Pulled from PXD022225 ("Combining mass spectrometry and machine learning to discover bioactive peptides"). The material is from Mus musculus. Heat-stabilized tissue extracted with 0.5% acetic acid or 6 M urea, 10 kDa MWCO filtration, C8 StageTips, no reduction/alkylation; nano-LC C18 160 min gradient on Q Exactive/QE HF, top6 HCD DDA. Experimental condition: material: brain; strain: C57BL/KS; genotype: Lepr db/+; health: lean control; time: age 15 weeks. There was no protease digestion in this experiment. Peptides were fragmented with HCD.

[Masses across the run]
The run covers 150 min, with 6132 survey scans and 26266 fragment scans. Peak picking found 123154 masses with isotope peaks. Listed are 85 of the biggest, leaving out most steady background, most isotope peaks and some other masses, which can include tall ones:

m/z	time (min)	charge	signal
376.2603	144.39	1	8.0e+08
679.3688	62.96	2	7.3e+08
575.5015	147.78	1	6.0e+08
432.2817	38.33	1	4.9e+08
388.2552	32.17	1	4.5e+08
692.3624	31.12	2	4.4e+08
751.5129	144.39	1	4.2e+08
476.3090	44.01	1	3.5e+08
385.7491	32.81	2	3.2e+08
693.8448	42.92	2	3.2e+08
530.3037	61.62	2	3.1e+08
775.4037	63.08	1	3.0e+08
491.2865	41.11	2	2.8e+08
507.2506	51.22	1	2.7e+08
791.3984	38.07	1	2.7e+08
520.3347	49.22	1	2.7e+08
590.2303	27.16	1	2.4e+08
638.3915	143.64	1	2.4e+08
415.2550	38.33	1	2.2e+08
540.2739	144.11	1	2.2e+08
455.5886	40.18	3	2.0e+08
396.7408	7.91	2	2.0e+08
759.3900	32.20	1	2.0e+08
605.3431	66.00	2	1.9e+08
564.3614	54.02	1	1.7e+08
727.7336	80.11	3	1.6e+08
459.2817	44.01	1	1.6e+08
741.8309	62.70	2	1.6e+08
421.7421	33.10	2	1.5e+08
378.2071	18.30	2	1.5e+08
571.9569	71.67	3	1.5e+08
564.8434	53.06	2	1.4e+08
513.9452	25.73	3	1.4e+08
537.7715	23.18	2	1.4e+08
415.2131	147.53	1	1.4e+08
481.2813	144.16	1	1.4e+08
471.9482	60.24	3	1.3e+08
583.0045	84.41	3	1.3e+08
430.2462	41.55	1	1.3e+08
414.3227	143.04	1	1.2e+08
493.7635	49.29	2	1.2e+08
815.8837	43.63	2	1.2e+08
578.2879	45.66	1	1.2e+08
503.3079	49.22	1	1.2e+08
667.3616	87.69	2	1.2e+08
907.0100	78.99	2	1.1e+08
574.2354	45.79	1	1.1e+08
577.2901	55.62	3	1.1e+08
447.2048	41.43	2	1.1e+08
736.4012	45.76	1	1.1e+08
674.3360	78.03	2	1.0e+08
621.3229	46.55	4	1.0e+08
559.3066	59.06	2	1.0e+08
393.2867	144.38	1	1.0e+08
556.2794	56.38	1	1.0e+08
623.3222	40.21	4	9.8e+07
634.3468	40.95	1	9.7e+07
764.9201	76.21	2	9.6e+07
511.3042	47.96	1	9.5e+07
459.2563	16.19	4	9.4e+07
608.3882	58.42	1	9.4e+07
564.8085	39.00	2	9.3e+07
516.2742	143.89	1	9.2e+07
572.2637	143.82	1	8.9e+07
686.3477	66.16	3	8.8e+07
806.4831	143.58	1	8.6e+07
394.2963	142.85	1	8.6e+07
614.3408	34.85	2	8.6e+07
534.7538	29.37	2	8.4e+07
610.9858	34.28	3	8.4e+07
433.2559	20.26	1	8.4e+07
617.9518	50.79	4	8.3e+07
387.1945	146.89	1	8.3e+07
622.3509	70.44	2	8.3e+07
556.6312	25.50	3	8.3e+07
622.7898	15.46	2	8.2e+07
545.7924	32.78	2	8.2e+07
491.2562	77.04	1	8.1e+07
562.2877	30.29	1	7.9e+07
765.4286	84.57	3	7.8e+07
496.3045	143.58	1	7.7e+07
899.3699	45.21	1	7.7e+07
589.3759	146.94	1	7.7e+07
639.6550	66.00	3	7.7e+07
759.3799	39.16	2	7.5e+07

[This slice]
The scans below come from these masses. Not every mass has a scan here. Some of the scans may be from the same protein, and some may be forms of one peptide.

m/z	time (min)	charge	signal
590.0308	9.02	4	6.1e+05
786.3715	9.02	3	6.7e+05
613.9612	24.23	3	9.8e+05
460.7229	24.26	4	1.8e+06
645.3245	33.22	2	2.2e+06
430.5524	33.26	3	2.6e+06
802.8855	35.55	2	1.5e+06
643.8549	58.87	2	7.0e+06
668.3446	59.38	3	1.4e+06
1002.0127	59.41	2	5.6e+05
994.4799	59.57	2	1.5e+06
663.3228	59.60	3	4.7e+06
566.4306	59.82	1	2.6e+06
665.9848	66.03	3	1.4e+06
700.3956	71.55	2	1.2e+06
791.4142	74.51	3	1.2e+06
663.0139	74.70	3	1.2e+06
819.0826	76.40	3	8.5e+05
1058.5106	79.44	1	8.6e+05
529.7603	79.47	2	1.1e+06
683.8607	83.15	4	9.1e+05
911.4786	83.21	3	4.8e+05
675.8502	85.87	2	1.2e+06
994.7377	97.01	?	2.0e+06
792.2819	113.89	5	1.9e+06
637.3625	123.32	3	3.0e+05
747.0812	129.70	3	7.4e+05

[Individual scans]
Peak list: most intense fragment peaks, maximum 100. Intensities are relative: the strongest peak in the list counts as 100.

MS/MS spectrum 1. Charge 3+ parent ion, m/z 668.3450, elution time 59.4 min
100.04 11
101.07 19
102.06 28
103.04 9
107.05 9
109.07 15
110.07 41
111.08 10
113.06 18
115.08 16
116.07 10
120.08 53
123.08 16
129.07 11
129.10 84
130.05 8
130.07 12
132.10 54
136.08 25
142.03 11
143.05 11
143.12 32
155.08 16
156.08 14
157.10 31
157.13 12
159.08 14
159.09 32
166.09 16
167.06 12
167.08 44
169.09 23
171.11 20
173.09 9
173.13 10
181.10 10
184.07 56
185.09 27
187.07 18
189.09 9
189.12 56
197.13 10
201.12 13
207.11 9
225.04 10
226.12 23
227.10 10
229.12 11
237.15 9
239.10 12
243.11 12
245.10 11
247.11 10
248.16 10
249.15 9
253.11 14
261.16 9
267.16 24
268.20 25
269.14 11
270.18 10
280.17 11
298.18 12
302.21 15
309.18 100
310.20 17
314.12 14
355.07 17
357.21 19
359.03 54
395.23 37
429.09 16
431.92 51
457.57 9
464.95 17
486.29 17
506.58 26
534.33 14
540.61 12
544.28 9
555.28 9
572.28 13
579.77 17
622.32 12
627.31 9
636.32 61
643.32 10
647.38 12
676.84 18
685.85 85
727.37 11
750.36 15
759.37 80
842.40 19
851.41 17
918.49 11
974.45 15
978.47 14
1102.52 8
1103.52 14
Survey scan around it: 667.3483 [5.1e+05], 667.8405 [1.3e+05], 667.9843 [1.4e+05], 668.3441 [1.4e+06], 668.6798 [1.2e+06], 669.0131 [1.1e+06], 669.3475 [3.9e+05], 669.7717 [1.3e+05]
Sequence: EDRKQSTEPSIVM(ox)PSIGL - strong
Source protein: Microtubule-associated protein 2 (Map2, P20357)
Fragment matches:
mz,ion
101.07,imm Q
102.06,a1
132.10,y1
171.11,y2-H2O
189.12,y2
280.17,internal-PSI-H2O
298.18,internal-PSI
302.21,y3
486.29,y5
544.28,internal-PSIVM(ox)
579.77,b10²⁺
627.31,b11-H2O²⁺
636.32,b11²⁺
676.84,b12-H2O²⁺
685.85,b12²⁺
750.36,b13-H2O²⁺
759.37,b13²⁺
842.40,b15-H2O²⁺
851.41,b15²⁺
974.45,b8

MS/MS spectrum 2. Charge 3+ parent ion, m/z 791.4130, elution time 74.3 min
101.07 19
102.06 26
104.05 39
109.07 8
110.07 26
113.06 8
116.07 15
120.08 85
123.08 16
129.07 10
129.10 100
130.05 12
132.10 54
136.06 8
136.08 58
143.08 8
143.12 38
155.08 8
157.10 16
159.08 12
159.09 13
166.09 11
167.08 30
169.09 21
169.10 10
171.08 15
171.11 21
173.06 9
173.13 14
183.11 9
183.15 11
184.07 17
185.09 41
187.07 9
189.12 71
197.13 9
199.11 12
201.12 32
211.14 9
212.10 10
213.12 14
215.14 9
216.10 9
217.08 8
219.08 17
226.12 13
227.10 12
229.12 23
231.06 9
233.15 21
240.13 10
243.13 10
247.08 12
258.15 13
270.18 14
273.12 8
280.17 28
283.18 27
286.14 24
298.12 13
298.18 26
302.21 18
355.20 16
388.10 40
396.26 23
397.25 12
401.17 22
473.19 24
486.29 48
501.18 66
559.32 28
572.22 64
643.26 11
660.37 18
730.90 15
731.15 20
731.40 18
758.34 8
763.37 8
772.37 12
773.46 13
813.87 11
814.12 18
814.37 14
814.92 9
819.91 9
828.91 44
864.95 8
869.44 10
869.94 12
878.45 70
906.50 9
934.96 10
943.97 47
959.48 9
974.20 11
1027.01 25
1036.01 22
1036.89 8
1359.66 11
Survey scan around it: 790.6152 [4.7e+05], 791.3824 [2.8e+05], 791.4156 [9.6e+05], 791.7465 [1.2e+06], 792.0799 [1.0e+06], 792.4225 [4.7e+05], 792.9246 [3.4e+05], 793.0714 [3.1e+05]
Relative to scan 1, the neutral mass is about 369.20 Da heavier. The peaks in common include scan 1's y1, y2, y3 and y5. Moved by the same mass, divided by the ion's charge: scan 1's b13²⁺ to 943.97 (b17²⁺ here), b15²⁺ to 1036.01 (b19²⁺ here).
Sequence: GTNLEDRKQSTEPSIVMPSIGL - strong
Source protein: Microtubule-associated protein 2 (Map2, P20357)
Fragment matches:
mz,ion
101.07,imm Q
102.06,imm E
104.05,imm M
132.10,y1
159.08,b2
171.11,y2-H2O
189.12,y2
240.13,internal-SIG-H2O
258.15,internal-SIG
273.12,b3
280.17,internal-PSI-H2O
298.18,internal-PSI
302.21,y3
355.20,internal-PSIG
397.25,internal-PSIV
486.29,y5
763.37,b14-H2O²⁺
772.37,b14²⁺
819.91,b15-H2O²⁺
828.91,b15²⁺
869.44,b16-H2O²⁺
869.94,b16-NH3²⁺
878.45,b16²⁺
934.96,b17-H2O²⁺
943.97,b17²⁺
1027.01,b19-H2O²⁺
1036.01,b19²⁺
1359.66,b12

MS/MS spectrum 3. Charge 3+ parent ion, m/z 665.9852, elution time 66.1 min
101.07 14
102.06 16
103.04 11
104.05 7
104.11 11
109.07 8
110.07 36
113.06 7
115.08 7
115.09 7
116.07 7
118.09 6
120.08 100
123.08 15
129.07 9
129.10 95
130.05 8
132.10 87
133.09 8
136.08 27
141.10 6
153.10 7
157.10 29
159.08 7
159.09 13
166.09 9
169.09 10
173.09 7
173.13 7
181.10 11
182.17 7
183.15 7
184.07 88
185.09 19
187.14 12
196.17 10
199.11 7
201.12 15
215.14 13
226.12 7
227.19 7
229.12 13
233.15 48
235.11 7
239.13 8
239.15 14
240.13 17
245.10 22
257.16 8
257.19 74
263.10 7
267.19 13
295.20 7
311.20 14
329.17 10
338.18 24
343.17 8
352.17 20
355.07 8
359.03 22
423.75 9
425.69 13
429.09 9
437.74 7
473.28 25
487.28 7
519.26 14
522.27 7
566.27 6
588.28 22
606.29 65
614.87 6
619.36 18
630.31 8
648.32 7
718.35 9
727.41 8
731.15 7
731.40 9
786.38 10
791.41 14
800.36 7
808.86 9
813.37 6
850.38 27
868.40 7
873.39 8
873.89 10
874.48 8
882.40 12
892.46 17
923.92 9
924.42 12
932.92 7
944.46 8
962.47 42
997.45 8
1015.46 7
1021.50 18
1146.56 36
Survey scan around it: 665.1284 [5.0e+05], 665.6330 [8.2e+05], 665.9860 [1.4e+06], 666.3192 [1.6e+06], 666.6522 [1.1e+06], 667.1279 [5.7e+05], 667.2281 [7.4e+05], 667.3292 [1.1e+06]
Sequence: KQFDSPM(ox)PSPFHGGSFTL - very strong
Source protein: Microtubule-associated protein 2 (Map2, P20357)
Fragment matches:
mz,ion
101.07,imm Q
104.05,imm M
110.07,imm H
120.08,imm F
132.10,y1
157.10,internal-SP-CO
185.09,internal-SP
215.14,y2-H2O
233.15,y2
235.11,internal-SF
239.15,b2-H2O
240.13,b2-NH3
245.10,internal-PM(ox)
257.16,b2
263.10,internal-FD
343.17,b6-H2O²⁺
352.17,b6²⁺
425.69,b7²⁺
519.26,b4
566.27,internal-PSPFH
588.28,b5-H2O
606.29,b5
718.35,y7
786.38,b7-CH4SO
808.86,b15²⁺
850.38,b7
873.39,b16-H2O²⁺
873.89,b16-H2O²⁺ iso1
882.40,b16²⁺
923.92,b17-H2O²⁺
924.42,b17-NH3²⁺
932.92,b17²⁺
944.46,y9-H2O
962.47,y9
1146.56,y11

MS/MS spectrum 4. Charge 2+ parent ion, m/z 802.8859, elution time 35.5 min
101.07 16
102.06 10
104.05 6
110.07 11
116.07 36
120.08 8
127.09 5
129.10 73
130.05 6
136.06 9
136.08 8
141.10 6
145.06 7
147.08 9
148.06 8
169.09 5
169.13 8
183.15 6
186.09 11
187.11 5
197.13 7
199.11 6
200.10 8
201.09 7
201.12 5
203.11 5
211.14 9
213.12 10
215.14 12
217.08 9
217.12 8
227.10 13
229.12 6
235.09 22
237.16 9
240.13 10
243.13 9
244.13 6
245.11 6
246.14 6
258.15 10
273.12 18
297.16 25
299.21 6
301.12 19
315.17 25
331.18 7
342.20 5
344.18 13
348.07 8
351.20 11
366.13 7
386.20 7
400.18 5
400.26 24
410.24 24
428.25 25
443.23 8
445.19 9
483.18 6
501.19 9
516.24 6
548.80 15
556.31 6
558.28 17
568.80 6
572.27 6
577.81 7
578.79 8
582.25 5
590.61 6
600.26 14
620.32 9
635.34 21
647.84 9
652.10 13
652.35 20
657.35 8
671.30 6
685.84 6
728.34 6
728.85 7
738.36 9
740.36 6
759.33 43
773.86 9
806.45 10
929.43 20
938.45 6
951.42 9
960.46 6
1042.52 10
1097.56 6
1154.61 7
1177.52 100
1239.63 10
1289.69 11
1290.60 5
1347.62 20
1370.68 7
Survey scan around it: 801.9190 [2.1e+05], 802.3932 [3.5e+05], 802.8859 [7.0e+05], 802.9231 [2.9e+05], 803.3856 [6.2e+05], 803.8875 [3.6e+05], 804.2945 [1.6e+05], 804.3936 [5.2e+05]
Sequence: (ac)-SKGLPEARTDAAMSE - very strong
Source protein: Neuronal-specific septin-3 (Septin3, Q9Z1S5)
Fragment matches:
mz,ion
102.06,a1
104.05,imm M
130.05,b1
148.06,y1
217.08,y2-H2O
235.09,y2
240.13,b2-H2O
258.15,b2
297.16,b3-H2O
299.21,internal-KGL
315.17,b3
366.13,y3
400.26,a4
410.24,b4-H2O
428.25,b4
620.32,b12²⁺
685.84,b13²⁺
738.36,y14²⁺
951.42,y9
1097.56,b10
1177.52,y11
1239.63,b12
1290.60,y12
1347.62,y13
1370.68,b13

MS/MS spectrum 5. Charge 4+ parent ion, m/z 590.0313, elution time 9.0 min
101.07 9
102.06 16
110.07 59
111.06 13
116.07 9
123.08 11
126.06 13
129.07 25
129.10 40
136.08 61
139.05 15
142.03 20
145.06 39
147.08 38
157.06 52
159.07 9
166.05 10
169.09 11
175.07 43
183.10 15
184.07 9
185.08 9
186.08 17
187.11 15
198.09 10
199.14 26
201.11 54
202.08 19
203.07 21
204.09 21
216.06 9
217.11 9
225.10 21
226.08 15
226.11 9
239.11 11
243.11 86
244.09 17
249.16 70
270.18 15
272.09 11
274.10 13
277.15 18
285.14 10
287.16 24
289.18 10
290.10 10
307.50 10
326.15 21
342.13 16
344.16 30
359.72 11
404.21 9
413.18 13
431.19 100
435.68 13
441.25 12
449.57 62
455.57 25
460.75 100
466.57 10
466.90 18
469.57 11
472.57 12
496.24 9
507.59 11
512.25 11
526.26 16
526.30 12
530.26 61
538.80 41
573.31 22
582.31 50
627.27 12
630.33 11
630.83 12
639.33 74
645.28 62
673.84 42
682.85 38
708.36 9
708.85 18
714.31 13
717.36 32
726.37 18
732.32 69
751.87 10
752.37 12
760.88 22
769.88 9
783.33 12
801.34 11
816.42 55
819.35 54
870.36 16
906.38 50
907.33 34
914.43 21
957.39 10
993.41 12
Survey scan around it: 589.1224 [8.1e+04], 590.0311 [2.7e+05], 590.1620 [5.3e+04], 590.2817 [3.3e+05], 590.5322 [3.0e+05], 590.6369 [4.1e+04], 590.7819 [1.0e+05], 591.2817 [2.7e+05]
Sequence: YIKRAQTTNSNSSSSSDVSTHS - very strong
Source protein: CLIP-associating protein 1 (Clasp1, Q80TV8)
Fragment matches:
mz,ion
101.07,imm Q
110.07,imm H
136.08,imm Y
147.08,internal-SS-CO
157.06,internal-SS-H2O
175.07,internal-SS
184.07,internal-NS-H2O
187.11,internal-VS
202.08,internal-NS
203.07,internal-SD
225.10,y2-H2O
239.11,internal-TH
243.11,y2
249.16,a2
272.09,internal-SSD-H2O
277.15,b2
290.10,internal-SSD
326.15,y3-H2O
344.16,y3
413.18,y4-H2O
431.19,y4
455.57,b12³⁺
512.25,y5-H2O
530.26,y5
538.80,b9²⁺
573.31,b10-H2O²⁺
582.31,b10²⁺
627.27,y6-H2O
630.33,b11-H2O²⁺
630.83,b11-NH3²⁺
639.33,b11²⁺
645.28,y6
673.84,b12-H2O²⁺
682.85,b12²⁺
714.31,y7-H2O
717.36,b13-H2O²⁺
726.37,b13²⁺
732.32,y7
760.88,b14-H2O²⁺
769.88,b14²⁺
801.34,y8-H2O
819.35,y8
906.38,y9
914.43,b17²⁺
993.41,y10

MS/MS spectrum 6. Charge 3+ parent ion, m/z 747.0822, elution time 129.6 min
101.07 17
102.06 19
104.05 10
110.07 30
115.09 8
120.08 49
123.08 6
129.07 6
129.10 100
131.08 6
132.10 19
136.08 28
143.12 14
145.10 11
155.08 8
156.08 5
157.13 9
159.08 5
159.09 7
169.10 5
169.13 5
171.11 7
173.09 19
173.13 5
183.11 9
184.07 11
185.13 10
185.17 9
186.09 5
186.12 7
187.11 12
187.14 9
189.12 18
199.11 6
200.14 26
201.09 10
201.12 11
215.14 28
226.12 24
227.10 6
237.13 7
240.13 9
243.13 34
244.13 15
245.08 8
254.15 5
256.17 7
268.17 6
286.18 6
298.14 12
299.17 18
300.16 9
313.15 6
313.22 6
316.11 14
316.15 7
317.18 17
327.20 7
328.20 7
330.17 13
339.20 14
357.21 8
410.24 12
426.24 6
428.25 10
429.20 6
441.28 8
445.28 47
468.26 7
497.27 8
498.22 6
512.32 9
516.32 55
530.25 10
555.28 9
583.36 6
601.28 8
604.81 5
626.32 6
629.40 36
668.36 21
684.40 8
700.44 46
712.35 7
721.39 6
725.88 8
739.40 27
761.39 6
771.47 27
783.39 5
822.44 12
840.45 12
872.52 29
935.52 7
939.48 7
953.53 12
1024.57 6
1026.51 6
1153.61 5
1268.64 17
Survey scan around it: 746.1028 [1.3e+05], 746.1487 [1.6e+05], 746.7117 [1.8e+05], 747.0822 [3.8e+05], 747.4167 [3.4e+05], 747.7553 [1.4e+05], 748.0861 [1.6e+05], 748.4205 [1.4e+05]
Sequence: LESPQLATLAEDVTAALAKQGL - very strong
Source protein: Microtubule-associated protein 2 (Map2, P20357)
Fragment matches:
mz,ion
101.07,imm Q
102.06,imm E
132.10,y1
171.11,y2-H2O
189.12,y2
215.14,a2
226.12,internal-TAA-H2O
243.13,b2
244.13,internal-TAA
256.17,internal-AAL
268.17,internal-LAT-H2O
286.18,internal-LAT
298.14,internal-DVT-H2O
299.17,y3-H2O
300.16,y3-NH3
313.15,internal-SPQ
313.22,internal-LAK
316.11,internal-AED
316.15,internal-DVT
317.18,y3
327.20,internal-AALA
328.20,internal-AKQ
330.17,b3
339.20,internal-PQL
357.21,internal-ATLA
410.24,internal-PQLA
426.24,internal-SPQL
428.25,y4-NH3
429.20,internal-LAED
441.28,internal-LAKQ
445.28,y4
516.32,y5
555.28,b5
629.40,y6
668.36,b6
700.44,y7
721.39,b7-H2O
739.40,b7
771.47,y8
822.44,b8-H2O
840.45,b8
872.52,y9
935.52,b9-H2O
953.53,b9
1024.57,b10
1153.61,b11
1268.64,b12

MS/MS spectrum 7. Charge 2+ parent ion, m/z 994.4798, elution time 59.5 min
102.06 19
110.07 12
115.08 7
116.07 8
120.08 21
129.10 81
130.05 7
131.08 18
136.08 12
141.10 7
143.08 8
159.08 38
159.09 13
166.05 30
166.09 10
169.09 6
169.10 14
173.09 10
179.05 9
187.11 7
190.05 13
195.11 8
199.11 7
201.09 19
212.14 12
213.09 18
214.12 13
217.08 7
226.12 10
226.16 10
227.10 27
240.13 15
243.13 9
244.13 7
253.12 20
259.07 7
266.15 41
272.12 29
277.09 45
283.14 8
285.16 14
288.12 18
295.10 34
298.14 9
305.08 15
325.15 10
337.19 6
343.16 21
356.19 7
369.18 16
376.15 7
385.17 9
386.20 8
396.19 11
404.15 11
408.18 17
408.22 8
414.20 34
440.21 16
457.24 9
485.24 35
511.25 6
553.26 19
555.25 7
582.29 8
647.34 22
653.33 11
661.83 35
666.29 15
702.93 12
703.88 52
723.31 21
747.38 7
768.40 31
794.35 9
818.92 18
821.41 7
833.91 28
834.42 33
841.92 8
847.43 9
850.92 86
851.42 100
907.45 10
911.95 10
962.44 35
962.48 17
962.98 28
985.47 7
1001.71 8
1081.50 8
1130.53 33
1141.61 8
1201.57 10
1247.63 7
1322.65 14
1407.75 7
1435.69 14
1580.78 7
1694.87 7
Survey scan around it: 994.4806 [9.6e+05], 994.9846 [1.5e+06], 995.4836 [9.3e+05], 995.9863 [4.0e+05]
Sequence: SAEPPAPKEPKDWFIEM(ox) - very strong
Source protein: Microtubule-associated protein 2 (Map2, P20357)
Fragment matches:
mz,ion
102.06,imm E
120.08,imm F
131.08,a2
159.08,b2
159.09,imm W
166.05,y1
266.15,internal-PPA
277.09,y2-H2O
288.12,b3
295.10,y2
298.14,internal-AEP
385.17,b4
408.18,y3
553.26,b6
555.25,y4
723.31,y5-H2O
818.92,y14-CH4SO²⁺
841.92,y14-H2O²⁺
847.43,b15²⁺
850.92,y14²⁺
851.42,y14²⁺ iso1
907.45,b9
911.95,b16²⁺
962.48,precursor-CH4SO²⁺
962.98,precursor-CH4SO²⁺ iso1
985.47,precursor-H2O²⁺
1081.50,y8
1247.63,b12
1435.69,y11
1580.78,b14

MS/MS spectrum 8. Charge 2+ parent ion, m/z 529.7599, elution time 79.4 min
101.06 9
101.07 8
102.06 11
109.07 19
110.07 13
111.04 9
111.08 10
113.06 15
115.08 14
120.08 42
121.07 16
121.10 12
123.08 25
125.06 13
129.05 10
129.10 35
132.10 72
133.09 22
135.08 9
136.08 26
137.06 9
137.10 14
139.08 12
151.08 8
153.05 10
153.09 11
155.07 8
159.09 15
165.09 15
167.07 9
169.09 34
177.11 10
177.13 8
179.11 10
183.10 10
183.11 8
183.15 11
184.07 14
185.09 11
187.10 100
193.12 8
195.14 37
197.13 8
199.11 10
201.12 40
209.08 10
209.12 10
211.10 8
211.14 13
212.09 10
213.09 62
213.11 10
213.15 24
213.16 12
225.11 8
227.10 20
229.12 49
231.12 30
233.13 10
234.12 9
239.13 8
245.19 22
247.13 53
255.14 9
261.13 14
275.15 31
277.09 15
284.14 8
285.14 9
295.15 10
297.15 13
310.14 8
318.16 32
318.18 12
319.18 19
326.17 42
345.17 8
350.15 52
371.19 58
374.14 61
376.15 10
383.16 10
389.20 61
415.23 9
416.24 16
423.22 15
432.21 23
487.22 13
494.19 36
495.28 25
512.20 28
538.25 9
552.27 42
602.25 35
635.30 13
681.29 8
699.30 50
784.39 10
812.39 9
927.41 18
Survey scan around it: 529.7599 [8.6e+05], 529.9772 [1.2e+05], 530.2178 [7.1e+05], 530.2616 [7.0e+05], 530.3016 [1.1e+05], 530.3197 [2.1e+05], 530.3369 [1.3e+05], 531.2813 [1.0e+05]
Sequence: PDLPEM(ox)LDL - very strong
Source protein: Microtubule-associated protein 2 (Map2, P20357)
Fragment matches:
mz,ion
102.06,imm E
132.10,y1
185.09,a2
213.09,b2
229.12,y2-H2O
247.13,y2
326.17,b3
374.14,internal-PEM(ox)
376.15,internal-M(ox)LD
423.22,b4
487.22,internal-LPEM(ox)
552.27,b5
602.25,internal-PEM(ox)LD
635.30,b6-CH4SO
681.29,b6-H2O
699.30,b6
784.39,a7
812.39,b7
927.41,b8

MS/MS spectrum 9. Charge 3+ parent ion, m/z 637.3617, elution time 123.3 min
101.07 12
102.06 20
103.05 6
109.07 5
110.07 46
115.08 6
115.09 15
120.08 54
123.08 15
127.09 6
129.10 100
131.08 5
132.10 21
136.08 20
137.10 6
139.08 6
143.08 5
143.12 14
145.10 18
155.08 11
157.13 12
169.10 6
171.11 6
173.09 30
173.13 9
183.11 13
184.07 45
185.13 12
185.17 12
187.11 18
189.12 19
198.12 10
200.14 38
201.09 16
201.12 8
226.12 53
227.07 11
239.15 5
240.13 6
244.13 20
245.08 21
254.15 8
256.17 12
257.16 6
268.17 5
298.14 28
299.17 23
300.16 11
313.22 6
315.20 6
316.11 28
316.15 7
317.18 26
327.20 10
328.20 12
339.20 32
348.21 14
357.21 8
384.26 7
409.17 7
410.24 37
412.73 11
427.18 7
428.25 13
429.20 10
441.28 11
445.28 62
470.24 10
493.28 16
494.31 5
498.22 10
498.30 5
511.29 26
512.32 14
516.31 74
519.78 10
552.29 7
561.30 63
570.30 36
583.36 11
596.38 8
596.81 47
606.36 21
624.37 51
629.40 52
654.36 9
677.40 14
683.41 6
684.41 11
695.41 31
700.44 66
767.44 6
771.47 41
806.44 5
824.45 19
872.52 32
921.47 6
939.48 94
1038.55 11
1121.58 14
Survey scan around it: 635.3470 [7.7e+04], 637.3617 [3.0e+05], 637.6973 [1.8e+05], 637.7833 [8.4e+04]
Relative to scan 6, this peptide measures about 329.16 Da lighter. The peaks in common include scan 6's y2, y3, y4, y5, y6, y7, y8 and y9. Shifted by that mass: that scan's b5 to 226.12 (b2 here), b6 to 339.20 (b3 here), b7 to 410.24 (b4 here), b8 to 511.29 (b5 here), b9 to 624.37 (b6 here).
Sequence: PQLATLAEDVTAALAKQGL - very strong
Source protein: Microtubule-associated protein 2 (Map2, P20357)
Fragment matches:
mz,ion
101.07,imm Q
102.06,imm E
115.09,internal-AA-CO
132.10,y1
143.08,internal-AA
145.10,internal-AT-CO
155.08,internal-AT-H2O
157.13,internal-LA-CO
171.11,y2-H2O
173.09,internal-AT
173.13,internal-VT-CO
183.11,internal-VT-H2O
185.13,internal-LA
189.12,y2
198.12,a2
200.14,internal-AK
201.09,internal-AE
201.12,internal-VT
226.12,b2
227.07,internal-ED-H2O
244.13,internal-TAA
245.08,internal-ED
256.17,internal-AAL
257.16,internal-KQ
298.14,internal-DVT-H2O
299.17,y3-H2O
300.16,y3-NH3
313.22,internal-LAK
315.20,y6²⁺
316.11,internal-AED
316.15,internal-DVT
317.18,y3
327.20,internal-AALA
328.20,internal-AKQ
339.20,b3
357.21,internal-ATLA
384.26,internal-ALAK
410.24,b4
428.25,y4-NH3
429.20,internal-LAED
441.28,internal-LAKQ
445.28,y4
493.28,b5-H2O
511.29,b5
516.31,y5
596.38,a6
606.36,b6-H2O
624.37,b6
629.40,y6
677.40,b7-H2O
683.41,y7-NH3
695.41,b7
700.44,y7
771.47,y8
806.44,b8-H2O
824.45,b8
872.52,y9
921.47,b9-H2O
939.48,b9
1038.55,b10
1121.58,b11-H2O

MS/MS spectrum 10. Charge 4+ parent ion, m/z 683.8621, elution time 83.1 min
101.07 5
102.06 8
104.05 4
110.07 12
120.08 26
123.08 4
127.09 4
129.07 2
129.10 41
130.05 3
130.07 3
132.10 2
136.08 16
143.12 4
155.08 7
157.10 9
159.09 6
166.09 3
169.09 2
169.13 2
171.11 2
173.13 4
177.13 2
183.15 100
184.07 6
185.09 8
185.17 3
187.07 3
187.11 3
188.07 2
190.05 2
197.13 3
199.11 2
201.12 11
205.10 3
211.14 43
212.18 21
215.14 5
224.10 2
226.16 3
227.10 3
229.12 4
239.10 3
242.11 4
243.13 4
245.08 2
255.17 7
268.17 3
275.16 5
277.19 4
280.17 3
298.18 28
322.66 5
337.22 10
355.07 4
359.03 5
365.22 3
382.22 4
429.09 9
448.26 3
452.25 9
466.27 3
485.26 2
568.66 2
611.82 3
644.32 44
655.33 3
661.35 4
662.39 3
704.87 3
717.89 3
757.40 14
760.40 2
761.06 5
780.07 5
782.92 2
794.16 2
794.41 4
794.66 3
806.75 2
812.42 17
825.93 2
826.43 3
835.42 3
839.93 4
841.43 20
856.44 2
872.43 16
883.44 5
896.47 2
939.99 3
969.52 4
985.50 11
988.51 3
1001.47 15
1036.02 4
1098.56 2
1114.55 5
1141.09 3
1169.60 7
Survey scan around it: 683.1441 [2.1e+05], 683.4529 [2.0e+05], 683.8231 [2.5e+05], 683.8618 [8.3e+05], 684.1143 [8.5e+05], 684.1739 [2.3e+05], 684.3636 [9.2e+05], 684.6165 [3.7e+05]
Sequence: PISPGPLTPMREKDVLEDIPRWEG - very strong
Source protein: Microtubule-associated protein 2 (Map2, P20357)
Fragment matches:
mz,ion
102.06,imm E
104.05,imm M
127.09,internal-PG-CO
155.08,internal-PG
157.10,internal-SP-CO
159.09,imm W
171.11,internal-TP-CO
173.13,internal-IS-CO
183.15,a2
185.09,internal-SP
187.07,y2-H2O
197.13,internal-LT-H2O
199.11,internal-TP
201.12,internal-IS
211.14,b2
215.14,internal-LT
224.10,internal-SPG-H2O
229.12,internal-DI
242.11,internal-SPG
243.13,internal-LE
245.08,internal-ED
268.17,internal-GPL
280.17,b3-H2O
298.18,b3
322.66,y5²⁺
365.22,internal-PGPL
452.25,b5
466.27,internal-PGPLT
644.32,y5
662.39,b7
757.40,y6
760.40,b14²⁺
761.06,y19³⁺
780.07,y20³⁺
812.42,y21³⁺
841.43,y22³⁺
872.43,y7
985.50,y16²⁺
988.51,b18²⁺
1001.47,y8
1036.02,y17²⁺
1114.55,y9
1141.09,y19²⁺
1169.60,y20²⁺

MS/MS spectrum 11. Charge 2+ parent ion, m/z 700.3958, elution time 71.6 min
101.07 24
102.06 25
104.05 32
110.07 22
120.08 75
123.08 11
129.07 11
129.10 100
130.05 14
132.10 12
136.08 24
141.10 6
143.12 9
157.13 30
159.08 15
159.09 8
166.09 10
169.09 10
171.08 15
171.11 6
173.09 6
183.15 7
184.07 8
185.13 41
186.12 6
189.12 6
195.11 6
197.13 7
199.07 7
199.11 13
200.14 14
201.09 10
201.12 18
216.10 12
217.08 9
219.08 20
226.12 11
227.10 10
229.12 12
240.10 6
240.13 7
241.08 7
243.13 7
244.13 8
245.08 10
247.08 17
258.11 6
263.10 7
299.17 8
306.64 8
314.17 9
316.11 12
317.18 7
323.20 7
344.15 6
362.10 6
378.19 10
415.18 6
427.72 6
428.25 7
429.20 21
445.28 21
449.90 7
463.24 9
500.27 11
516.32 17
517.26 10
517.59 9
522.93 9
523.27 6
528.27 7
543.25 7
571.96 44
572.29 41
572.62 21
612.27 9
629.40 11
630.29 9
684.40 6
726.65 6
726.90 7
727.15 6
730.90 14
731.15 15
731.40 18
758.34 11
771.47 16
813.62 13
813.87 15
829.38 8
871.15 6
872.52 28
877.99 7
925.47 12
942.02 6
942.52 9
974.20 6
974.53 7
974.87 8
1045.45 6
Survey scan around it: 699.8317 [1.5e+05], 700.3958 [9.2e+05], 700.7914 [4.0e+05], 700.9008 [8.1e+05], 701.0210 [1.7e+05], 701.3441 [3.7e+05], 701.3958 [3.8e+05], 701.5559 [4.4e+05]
Against scan 9, the neutral mass is about 510.29 Da lighter. Recurring here: that scan's y1, y2, y3, y4, y5, y6, y8 and y9. Moved by the same mass: scan 9's b7 to 185.13 (b2 here), b8 to 314.17 (b3 here), b9 to 429.20 (b4 here), b10 to 528.27 (b5 here).
Sequence: LAEDVTAALAKQGL - very strong
Source protein: Microtubule-associated protein 2 (Map2, P20357)
Fragment matches:
mz,ion
101.07,imm Q
102.06,imm E
132.10,y1
157.13,a2
171.11,y2-H2O
185.13,b2
189.12,y2
299.17,y3-H2O
314.17,b3
317.18,y3
428.25,y4-NH3
429.20,b4
445.28,y4
500.27,a5
516.32,y5
528.27,b5
629.40,y6
771.47,y8
872.52,y9

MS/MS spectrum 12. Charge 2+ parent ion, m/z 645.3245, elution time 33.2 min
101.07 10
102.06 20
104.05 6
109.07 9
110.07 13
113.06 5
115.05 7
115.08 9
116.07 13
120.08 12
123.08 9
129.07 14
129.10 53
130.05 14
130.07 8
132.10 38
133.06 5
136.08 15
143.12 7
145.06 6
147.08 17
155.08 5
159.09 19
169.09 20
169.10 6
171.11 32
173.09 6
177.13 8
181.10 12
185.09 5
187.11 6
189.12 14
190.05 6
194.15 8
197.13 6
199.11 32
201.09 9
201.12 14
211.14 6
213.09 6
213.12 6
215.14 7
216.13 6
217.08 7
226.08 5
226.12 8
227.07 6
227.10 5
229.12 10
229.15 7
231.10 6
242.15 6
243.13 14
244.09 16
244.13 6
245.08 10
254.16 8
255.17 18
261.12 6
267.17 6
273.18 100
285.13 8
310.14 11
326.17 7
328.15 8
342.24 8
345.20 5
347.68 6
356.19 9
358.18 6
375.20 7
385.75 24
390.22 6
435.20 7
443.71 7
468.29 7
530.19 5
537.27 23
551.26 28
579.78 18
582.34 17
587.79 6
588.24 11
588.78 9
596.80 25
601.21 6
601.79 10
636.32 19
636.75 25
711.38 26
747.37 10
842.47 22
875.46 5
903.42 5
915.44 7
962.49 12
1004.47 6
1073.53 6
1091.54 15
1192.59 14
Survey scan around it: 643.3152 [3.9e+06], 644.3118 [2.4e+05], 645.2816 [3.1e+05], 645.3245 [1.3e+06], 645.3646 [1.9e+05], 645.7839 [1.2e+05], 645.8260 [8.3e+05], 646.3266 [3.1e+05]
Sequence: PTESKKDEWGL - very strong
Source protein: Microtubule-associated protein 2 (Map2, P20357)
Fragment matches:
mz,ion
102.06,imm E
132.10,y1
159.09,imm W
171.11,a2
181.10,b2-H2O
189.12,y2
199.11,b2
310.14,b3-H2O
328.15,b3
375.20,y3
537.27,y9-H2O²⁺
551.26,b9²⁺
579.78,b10²⁺
587.79,y10-H2O²⁺
596.80,y10²⁺
636.32,precursor-H2O²⁺
747.37,y6
875.46,y7
915.44,b8
962.49,y8
1073.53,y9-H2O
1091.54,y9
1192.59,y10

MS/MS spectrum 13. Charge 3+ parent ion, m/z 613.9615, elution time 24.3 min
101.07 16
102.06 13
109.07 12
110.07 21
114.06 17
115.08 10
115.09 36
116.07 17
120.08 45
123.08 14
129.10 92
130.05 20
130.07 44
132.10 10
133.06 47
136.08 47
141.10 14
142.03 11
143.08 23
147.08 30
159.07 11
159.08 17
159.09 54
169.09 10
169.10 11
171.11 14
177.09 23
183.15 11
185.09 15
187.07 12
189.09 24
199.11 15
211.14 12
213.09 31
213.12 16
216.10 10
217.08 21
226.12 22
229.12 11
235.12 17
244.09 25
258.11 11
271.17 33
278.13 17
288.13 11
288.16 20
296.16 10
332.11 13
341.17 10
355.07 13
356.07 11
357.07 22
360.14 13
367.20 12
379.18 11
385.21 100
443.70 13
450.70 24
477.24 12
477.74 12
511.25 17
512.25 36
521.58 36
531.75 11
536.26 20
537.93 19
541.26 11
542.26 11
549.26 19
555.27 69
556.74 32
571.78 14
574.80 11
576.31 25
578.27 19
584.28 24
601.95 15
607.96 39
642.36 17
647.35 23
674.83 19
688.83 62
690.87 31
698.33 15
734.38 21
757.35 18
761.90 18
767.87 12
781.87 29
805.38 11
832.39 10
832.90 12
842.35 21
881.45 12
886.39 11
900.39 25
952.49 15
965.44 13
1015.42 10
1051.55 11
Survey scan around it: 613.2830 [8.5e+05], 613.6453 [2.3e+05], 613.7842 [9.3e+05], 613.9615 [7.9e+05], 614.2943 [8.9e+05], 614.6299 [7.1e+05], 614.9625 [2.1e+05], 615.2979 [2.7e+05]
Sequence: (ac)-ADERKDEGKAPHWTSA - very strong
Source protein: Microtubule-associated protein 2 (Map2, P20357)
Fragment matches:
mz,ion
102.06,imm E
110.07,imm H
114.06,b1
159.08,y2-H2O
159.09,imm W
177.09,y2
278.13,y3
379.18,b6²⁺
443.70,b7²⁺
477.74,y9²⁺
536.26,b9²⁺
537.93,y14³⁺
542.26,y10²⁺
571.78,b10²⁺
607.96,precursor-H2O³⁺
688.83,b12²⁺
698.33,y6
757.35,b6
781.87,b13²⁺
832.39,b14²⁺
832.90,b14²⁺ iso1
886.39,b7

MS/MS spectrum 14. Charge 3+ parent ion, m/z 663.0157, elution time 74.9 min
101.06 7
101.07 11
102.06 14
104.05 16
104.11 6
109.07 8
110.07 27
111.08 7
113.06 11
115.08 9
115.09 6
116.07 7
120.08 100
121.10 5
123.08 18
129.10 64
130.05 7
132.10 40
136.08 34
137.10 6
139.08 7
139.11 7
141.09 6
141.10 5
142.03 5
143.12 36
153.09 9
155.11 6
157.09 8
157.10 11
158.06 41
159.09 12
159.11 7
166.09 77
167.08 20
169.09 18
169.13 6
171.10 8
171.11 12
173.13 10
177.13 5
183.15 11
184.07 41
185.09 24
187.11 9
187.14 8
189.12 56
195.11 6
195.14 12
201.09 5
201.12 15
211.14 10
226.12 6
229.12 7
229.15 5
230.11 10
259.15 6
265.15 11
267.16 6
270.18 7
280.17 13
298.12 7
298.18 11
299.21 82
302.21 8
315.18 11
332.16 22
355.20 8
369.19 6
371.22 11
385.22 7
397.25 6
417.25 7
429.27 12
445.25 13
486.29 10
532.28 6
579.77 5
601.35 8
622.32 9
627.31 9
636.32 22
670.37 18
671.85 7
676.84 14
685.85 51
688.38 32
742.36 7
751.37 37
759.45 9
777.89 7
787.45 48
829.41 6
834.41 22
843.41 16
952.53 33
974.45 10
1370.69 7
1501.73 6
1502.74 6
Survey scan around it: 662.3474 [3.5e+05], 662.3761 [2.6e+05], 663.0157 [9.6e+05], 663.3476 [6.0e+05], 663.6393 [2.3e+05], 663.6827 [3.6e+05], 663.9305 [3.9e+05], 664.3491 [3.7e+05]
Relative to scan 1, the neutral mass is about 15.99 Da lighter. Recurring here: scan 1's b8, b10²⁺, b11²⁺, b12²⁺, y1, y2, y3 and y5. Moved by the same mass, divided by the ion's charge: scan 1's b13²⁺ to 751.37, b15²⁺ to 843.41.
Sequence: EDRKQSTEPSIVMPSIGL - strong
Source protein: Microtubule-associated protein 2 (Map2, P20357)
Fragment matches:
mz,ion
101.07,imm Q
102.06,a1
104.05,imm M
132.10,y1
171.11,y2-H2O
189.12,y2
280.17,internal-PSI-H2O
298.18,internal-PSI
302.21,y3
355.20,internal-PSIG
397.25,internal-PSIV
486.29,y5
579.77,b10²⁺
627.31,b11-H2O²⁺
636.32,b11²⁺
676.84,b12-H2O²⁺
685.85,b12²⁺
742.36,b13-H2O²⁺
751.37,b13²⁺
834.41,b15-H2O²⁺
843.41,b15²⁺
974.45,b8
1370.69,b12
1501.73,b13
1502.74,b13 iso1

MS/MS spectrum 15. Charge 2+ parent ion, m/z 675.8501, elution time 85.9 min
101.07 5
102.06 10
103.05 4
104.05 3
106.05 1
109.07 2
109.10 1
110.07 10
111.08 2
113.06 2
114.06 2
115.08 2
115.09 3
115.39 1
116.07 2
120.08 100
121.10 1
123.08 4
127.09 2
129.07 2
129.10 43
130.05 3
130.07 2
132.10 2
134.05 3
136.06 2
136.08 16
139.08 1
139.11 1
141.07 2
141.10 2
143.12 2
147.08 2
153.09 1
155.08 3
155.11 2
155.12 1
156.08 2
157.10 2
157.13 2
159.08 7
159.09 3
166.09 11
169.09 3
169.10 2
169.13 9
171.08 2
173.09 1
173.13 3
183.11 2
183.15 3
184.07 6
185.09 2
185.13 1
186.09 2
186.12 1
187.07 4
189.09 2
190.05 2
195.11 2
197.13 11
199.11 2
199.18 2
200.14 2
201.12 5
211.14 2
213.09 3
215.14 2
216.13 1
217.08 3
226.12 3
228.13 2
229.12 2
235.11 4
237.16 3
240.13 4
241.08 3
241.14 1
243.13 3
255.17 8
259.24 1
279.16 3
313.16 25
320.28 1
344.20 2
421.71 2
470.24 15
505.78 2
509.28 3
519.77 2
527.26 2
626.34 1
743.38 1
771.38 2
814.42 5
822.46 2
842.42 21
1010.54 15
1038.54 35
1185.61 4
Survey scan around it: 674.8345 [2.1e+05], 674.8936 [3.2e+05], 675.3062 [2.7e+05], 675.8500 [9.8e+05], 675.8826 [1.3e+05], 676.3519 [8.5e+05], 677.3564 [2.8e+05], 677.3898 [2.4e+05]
Sequence: SEGPRPFAPVFF - very strong
Source protein: Microtubule-associated protein 2 (Map2, P20357)
Fragment matches:
mz,ion
102.06,imm E
120.08,imm F
127.09,internal-GP-CO
141.10,internal-AP-CO
155.08,internal-GP
159.08,internal-EG-CO
166.09,y1
169.10,internal-AP
169.13,internal-PV-CO
187.07,internal-EG
189.09,a2
197.13,internal-PV
217.08,b2
313.16,y2
344.20,internal-PVF
421.71,b8²⁺
470.24,b9²⁺
509.28,y4
519.77,b10²⁺
527.26,b5
743.38,a7
771.38,b7
814.42,a8
842.42,b8
1010.54,a10
1038.54,b10
1185.61,b11

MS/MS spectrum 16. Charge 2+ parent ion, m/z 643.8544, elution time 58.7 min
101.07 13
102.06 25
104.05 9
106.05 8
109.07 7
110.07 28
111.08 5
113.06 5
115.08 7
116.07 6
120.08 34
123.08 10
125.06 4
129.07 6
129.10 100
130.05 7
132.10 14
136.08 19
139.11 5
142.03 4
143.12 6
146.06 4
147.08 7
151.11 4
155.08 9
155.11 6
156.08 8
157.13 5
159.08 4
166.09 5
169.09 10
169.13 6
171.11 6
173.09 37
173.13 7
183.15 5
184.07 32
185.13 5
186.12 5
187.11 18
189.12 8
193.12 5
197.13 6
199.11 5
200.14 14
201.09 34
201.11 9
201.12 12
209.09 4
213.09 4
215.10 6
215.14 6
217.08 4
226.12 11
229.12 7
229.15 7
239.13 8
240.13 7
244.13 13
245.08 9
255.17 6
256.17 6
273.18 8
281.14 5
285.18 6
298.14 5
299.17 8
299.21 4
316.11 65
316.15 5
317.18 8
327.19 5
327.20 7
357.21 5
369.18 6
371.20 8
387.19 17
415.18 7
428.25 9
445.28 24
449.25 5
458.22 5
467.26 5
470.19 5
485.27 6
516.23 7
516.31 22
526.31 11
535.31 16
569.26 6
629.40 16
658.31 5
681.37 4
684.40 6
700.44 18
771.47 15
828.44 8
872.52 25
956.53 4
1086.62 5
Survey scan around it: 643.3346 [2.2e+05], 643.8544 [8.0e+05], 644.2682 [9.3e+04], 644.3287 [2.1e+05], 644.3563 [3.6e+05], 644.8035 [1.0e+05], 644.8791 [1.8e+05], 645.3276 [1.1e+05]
Relative to scan 11, the neutral mass is about 113.08 Da lighter. Shared peaks include that scan's y1, y2, y3, y4, y5, y6, y8 and y9. Shifted by that mass: that scan's b3 to 201.09 (b2 here), b4 to 316.11 (b3 here), b5 to 415.18 (b4 here).
Sequence: AEDVTAALAKQGL - very strong
Source protein: Microtubule-associated protein 2 (Map2, P20357)
Fragment matches:
mz,ion
101.07,imm Q
102.06,imm E
132.10,y1
171.11,y2-H2O
173.09,a2
189.12,y2
201.09,b2
226.12,internal-TAA-H2O
244.13,internal-TAA
256.17,internal-AAL
298.14,internal-DVT-H2O
299.17,y3-H2O
316.11,b3
316.15,internal-DVT
317.18,y3
327.20,internal-AALA
357.21,internal-TAAL
387.19,a4
415.18,b4
428.25,y4-NH3
445.28,y4
516.23,b5
516.31,y5
569.26,b6-H2O
629.40,y6
658.31,b7
700.44,y7
771.47,y8
872.52,y9
1086.62,y11

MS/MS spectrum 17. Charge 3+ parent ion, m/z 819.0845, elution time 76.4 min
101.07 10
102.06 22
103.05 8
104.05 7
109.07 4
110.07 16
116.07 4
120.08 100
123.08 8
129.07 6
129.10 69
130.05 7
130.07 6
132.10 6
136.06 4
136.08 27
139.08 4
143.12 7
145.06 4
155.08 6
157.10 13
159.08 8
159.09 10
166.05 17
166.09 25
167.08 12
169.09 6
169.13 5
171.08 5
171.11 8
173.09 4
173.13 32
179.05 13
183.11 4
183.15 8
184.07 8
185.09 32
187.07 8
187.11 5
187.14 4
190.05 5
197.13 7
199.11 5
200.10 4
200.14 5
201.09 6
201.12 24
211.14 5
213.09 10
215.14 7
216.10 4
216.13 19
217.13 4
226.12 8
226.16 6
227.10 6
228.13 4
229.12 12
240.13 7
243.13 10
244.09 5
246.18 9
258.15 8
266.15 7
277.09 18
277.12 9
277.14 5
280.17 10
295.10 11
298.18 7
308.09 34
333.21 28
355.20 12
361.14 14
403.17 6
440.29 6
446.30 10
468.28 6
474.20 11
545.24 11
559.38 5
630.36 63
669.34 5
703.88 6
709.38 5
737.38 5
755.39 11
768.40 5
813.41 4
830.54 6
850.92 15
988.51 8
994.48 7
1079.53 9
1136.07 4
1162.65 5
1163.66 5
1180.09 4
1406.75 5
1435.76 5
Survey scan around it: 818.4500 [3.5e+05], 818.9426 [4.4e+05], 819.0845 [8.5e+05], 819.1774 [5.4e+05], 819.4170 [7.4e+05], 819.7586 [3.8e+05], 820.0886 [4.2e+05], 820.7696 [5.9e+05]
Compared with scan 7, the neutral mass is about 467.29 Da heavier. Recurring here: scan 7's y1, y2 and y14²⁺. Shifted by that mass: scan 7's b3 to 755.39 (b8 here).
Sequence: PSIGLSAEPPAPKEPKDWFIEM(ox) - strong
Source protein: Microtubule-associated protein 2 (Map2, P20357)
Fragment matches:
mz,ion
102.06,imm E
104.05,imm M
120.08,imm F
157.10,a2
159.09,imm W
166.05,y1
167.08,b2-H2O
185.09,b2
240.13,internal-SIG-H2O
258.15,internal-SIG
266.15,internal-PPA
277.09,y2-H2O
280.17,b3-H2O
295.10,y2
298.18,b3
355.20,b4
440.29,a5
468.28,b5
737.38,b8-H2O
755.39,b8
813.41,precursor-NH3³⁺
850.92,y14²⁺
994.48,y17²⁺
1079.53,y19²⁺
1136.07,y20²⁺

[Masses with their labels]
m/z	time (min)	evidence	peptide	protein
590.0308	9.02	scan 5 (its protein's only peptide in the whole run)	YIKRAQTTNSNSSSSSDVSTHS	Clasp1 (rests on one peptide)
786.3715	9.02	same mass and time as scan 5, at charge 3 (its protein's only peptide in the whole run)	YIKRAQTTNSNSSSSSDVSTHS	Clasp1 (rests on one peptide)
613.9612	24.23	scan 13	(ac)-ADERKDEGKAPHWTSA	Map2
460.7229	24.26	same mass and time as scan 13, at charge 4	(ac)-ADERKDEGKAPHWTSA	Map2
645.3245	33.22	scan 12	PTESKKDEWGL	Map2
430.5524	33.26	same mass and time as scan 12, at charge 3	PTESKKDEWGL	Map2
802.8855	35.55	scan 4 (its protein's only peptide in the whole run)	(ac)-SKGLPEARTDAAMSE	Septin3 (rests on one peptide)
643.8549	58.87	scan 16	AEDVTAALAKQGL	Map2
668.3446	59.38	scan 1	EDRKQSTEPSIVM(ox)PSIGL	Map2
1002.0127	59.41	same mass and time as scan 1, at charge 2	EDRKQSTEPSIVM(ox)PSIGL	Map2
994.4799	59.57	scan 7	SAEPPAPKEPKDWFIEM(ox)	Map2
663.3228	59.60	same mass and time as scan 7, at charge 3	SAEPPAPKEPKDWFIEM(ox)	Map2
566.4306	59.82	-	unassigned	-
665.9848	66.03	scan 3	KQFDSPM(ox)PSPFHGGSFTL	Map2
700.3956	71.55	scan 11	LAEDVTAALAKQGL	Map2
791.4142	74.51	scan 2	GTNLEDRKQSTEPSIVMPSIGL	Map2
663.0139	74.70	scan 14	EDRKQSTEPSIVMPSIGL	Map2
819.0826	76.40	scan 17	PSIGLSAEPPAPKEPKDWFIEM(ox)	Map2
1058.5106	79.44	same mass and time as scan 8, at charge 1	PDLPEM(ox)LDL	Map2
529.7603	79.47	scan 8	PDLPEM(ox)LDL	Map2
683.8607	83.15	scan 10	PISPGPLTPMREKDVLEDIPRWEG	Map2
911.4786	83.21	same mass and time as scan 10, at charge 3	PISPGPLTPMREKDVLEDIPRWEG	Map2
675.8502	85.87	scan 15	SEGPRPFAPVFF	Map2
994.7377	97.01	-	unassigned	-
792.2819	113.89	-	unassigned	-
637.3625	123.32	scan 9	PQLATLAEDVTAALAKQGL	Map2
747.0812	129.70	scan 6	LESPQLATLAEDVTAALAKQGL	Map2

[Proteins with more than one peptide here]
- Scans 1, 2, 3, 6, 7, 8, 9, 10, 11, 12, 13, 14, 15, 16 and 17: 14 peptides of Microtubule-associated protein 2 (Map2, P20357). These scans cover residues 2-17, 229-278, 281-322, 333-344, 806-814 and 1807-1828 of its 1828 residues.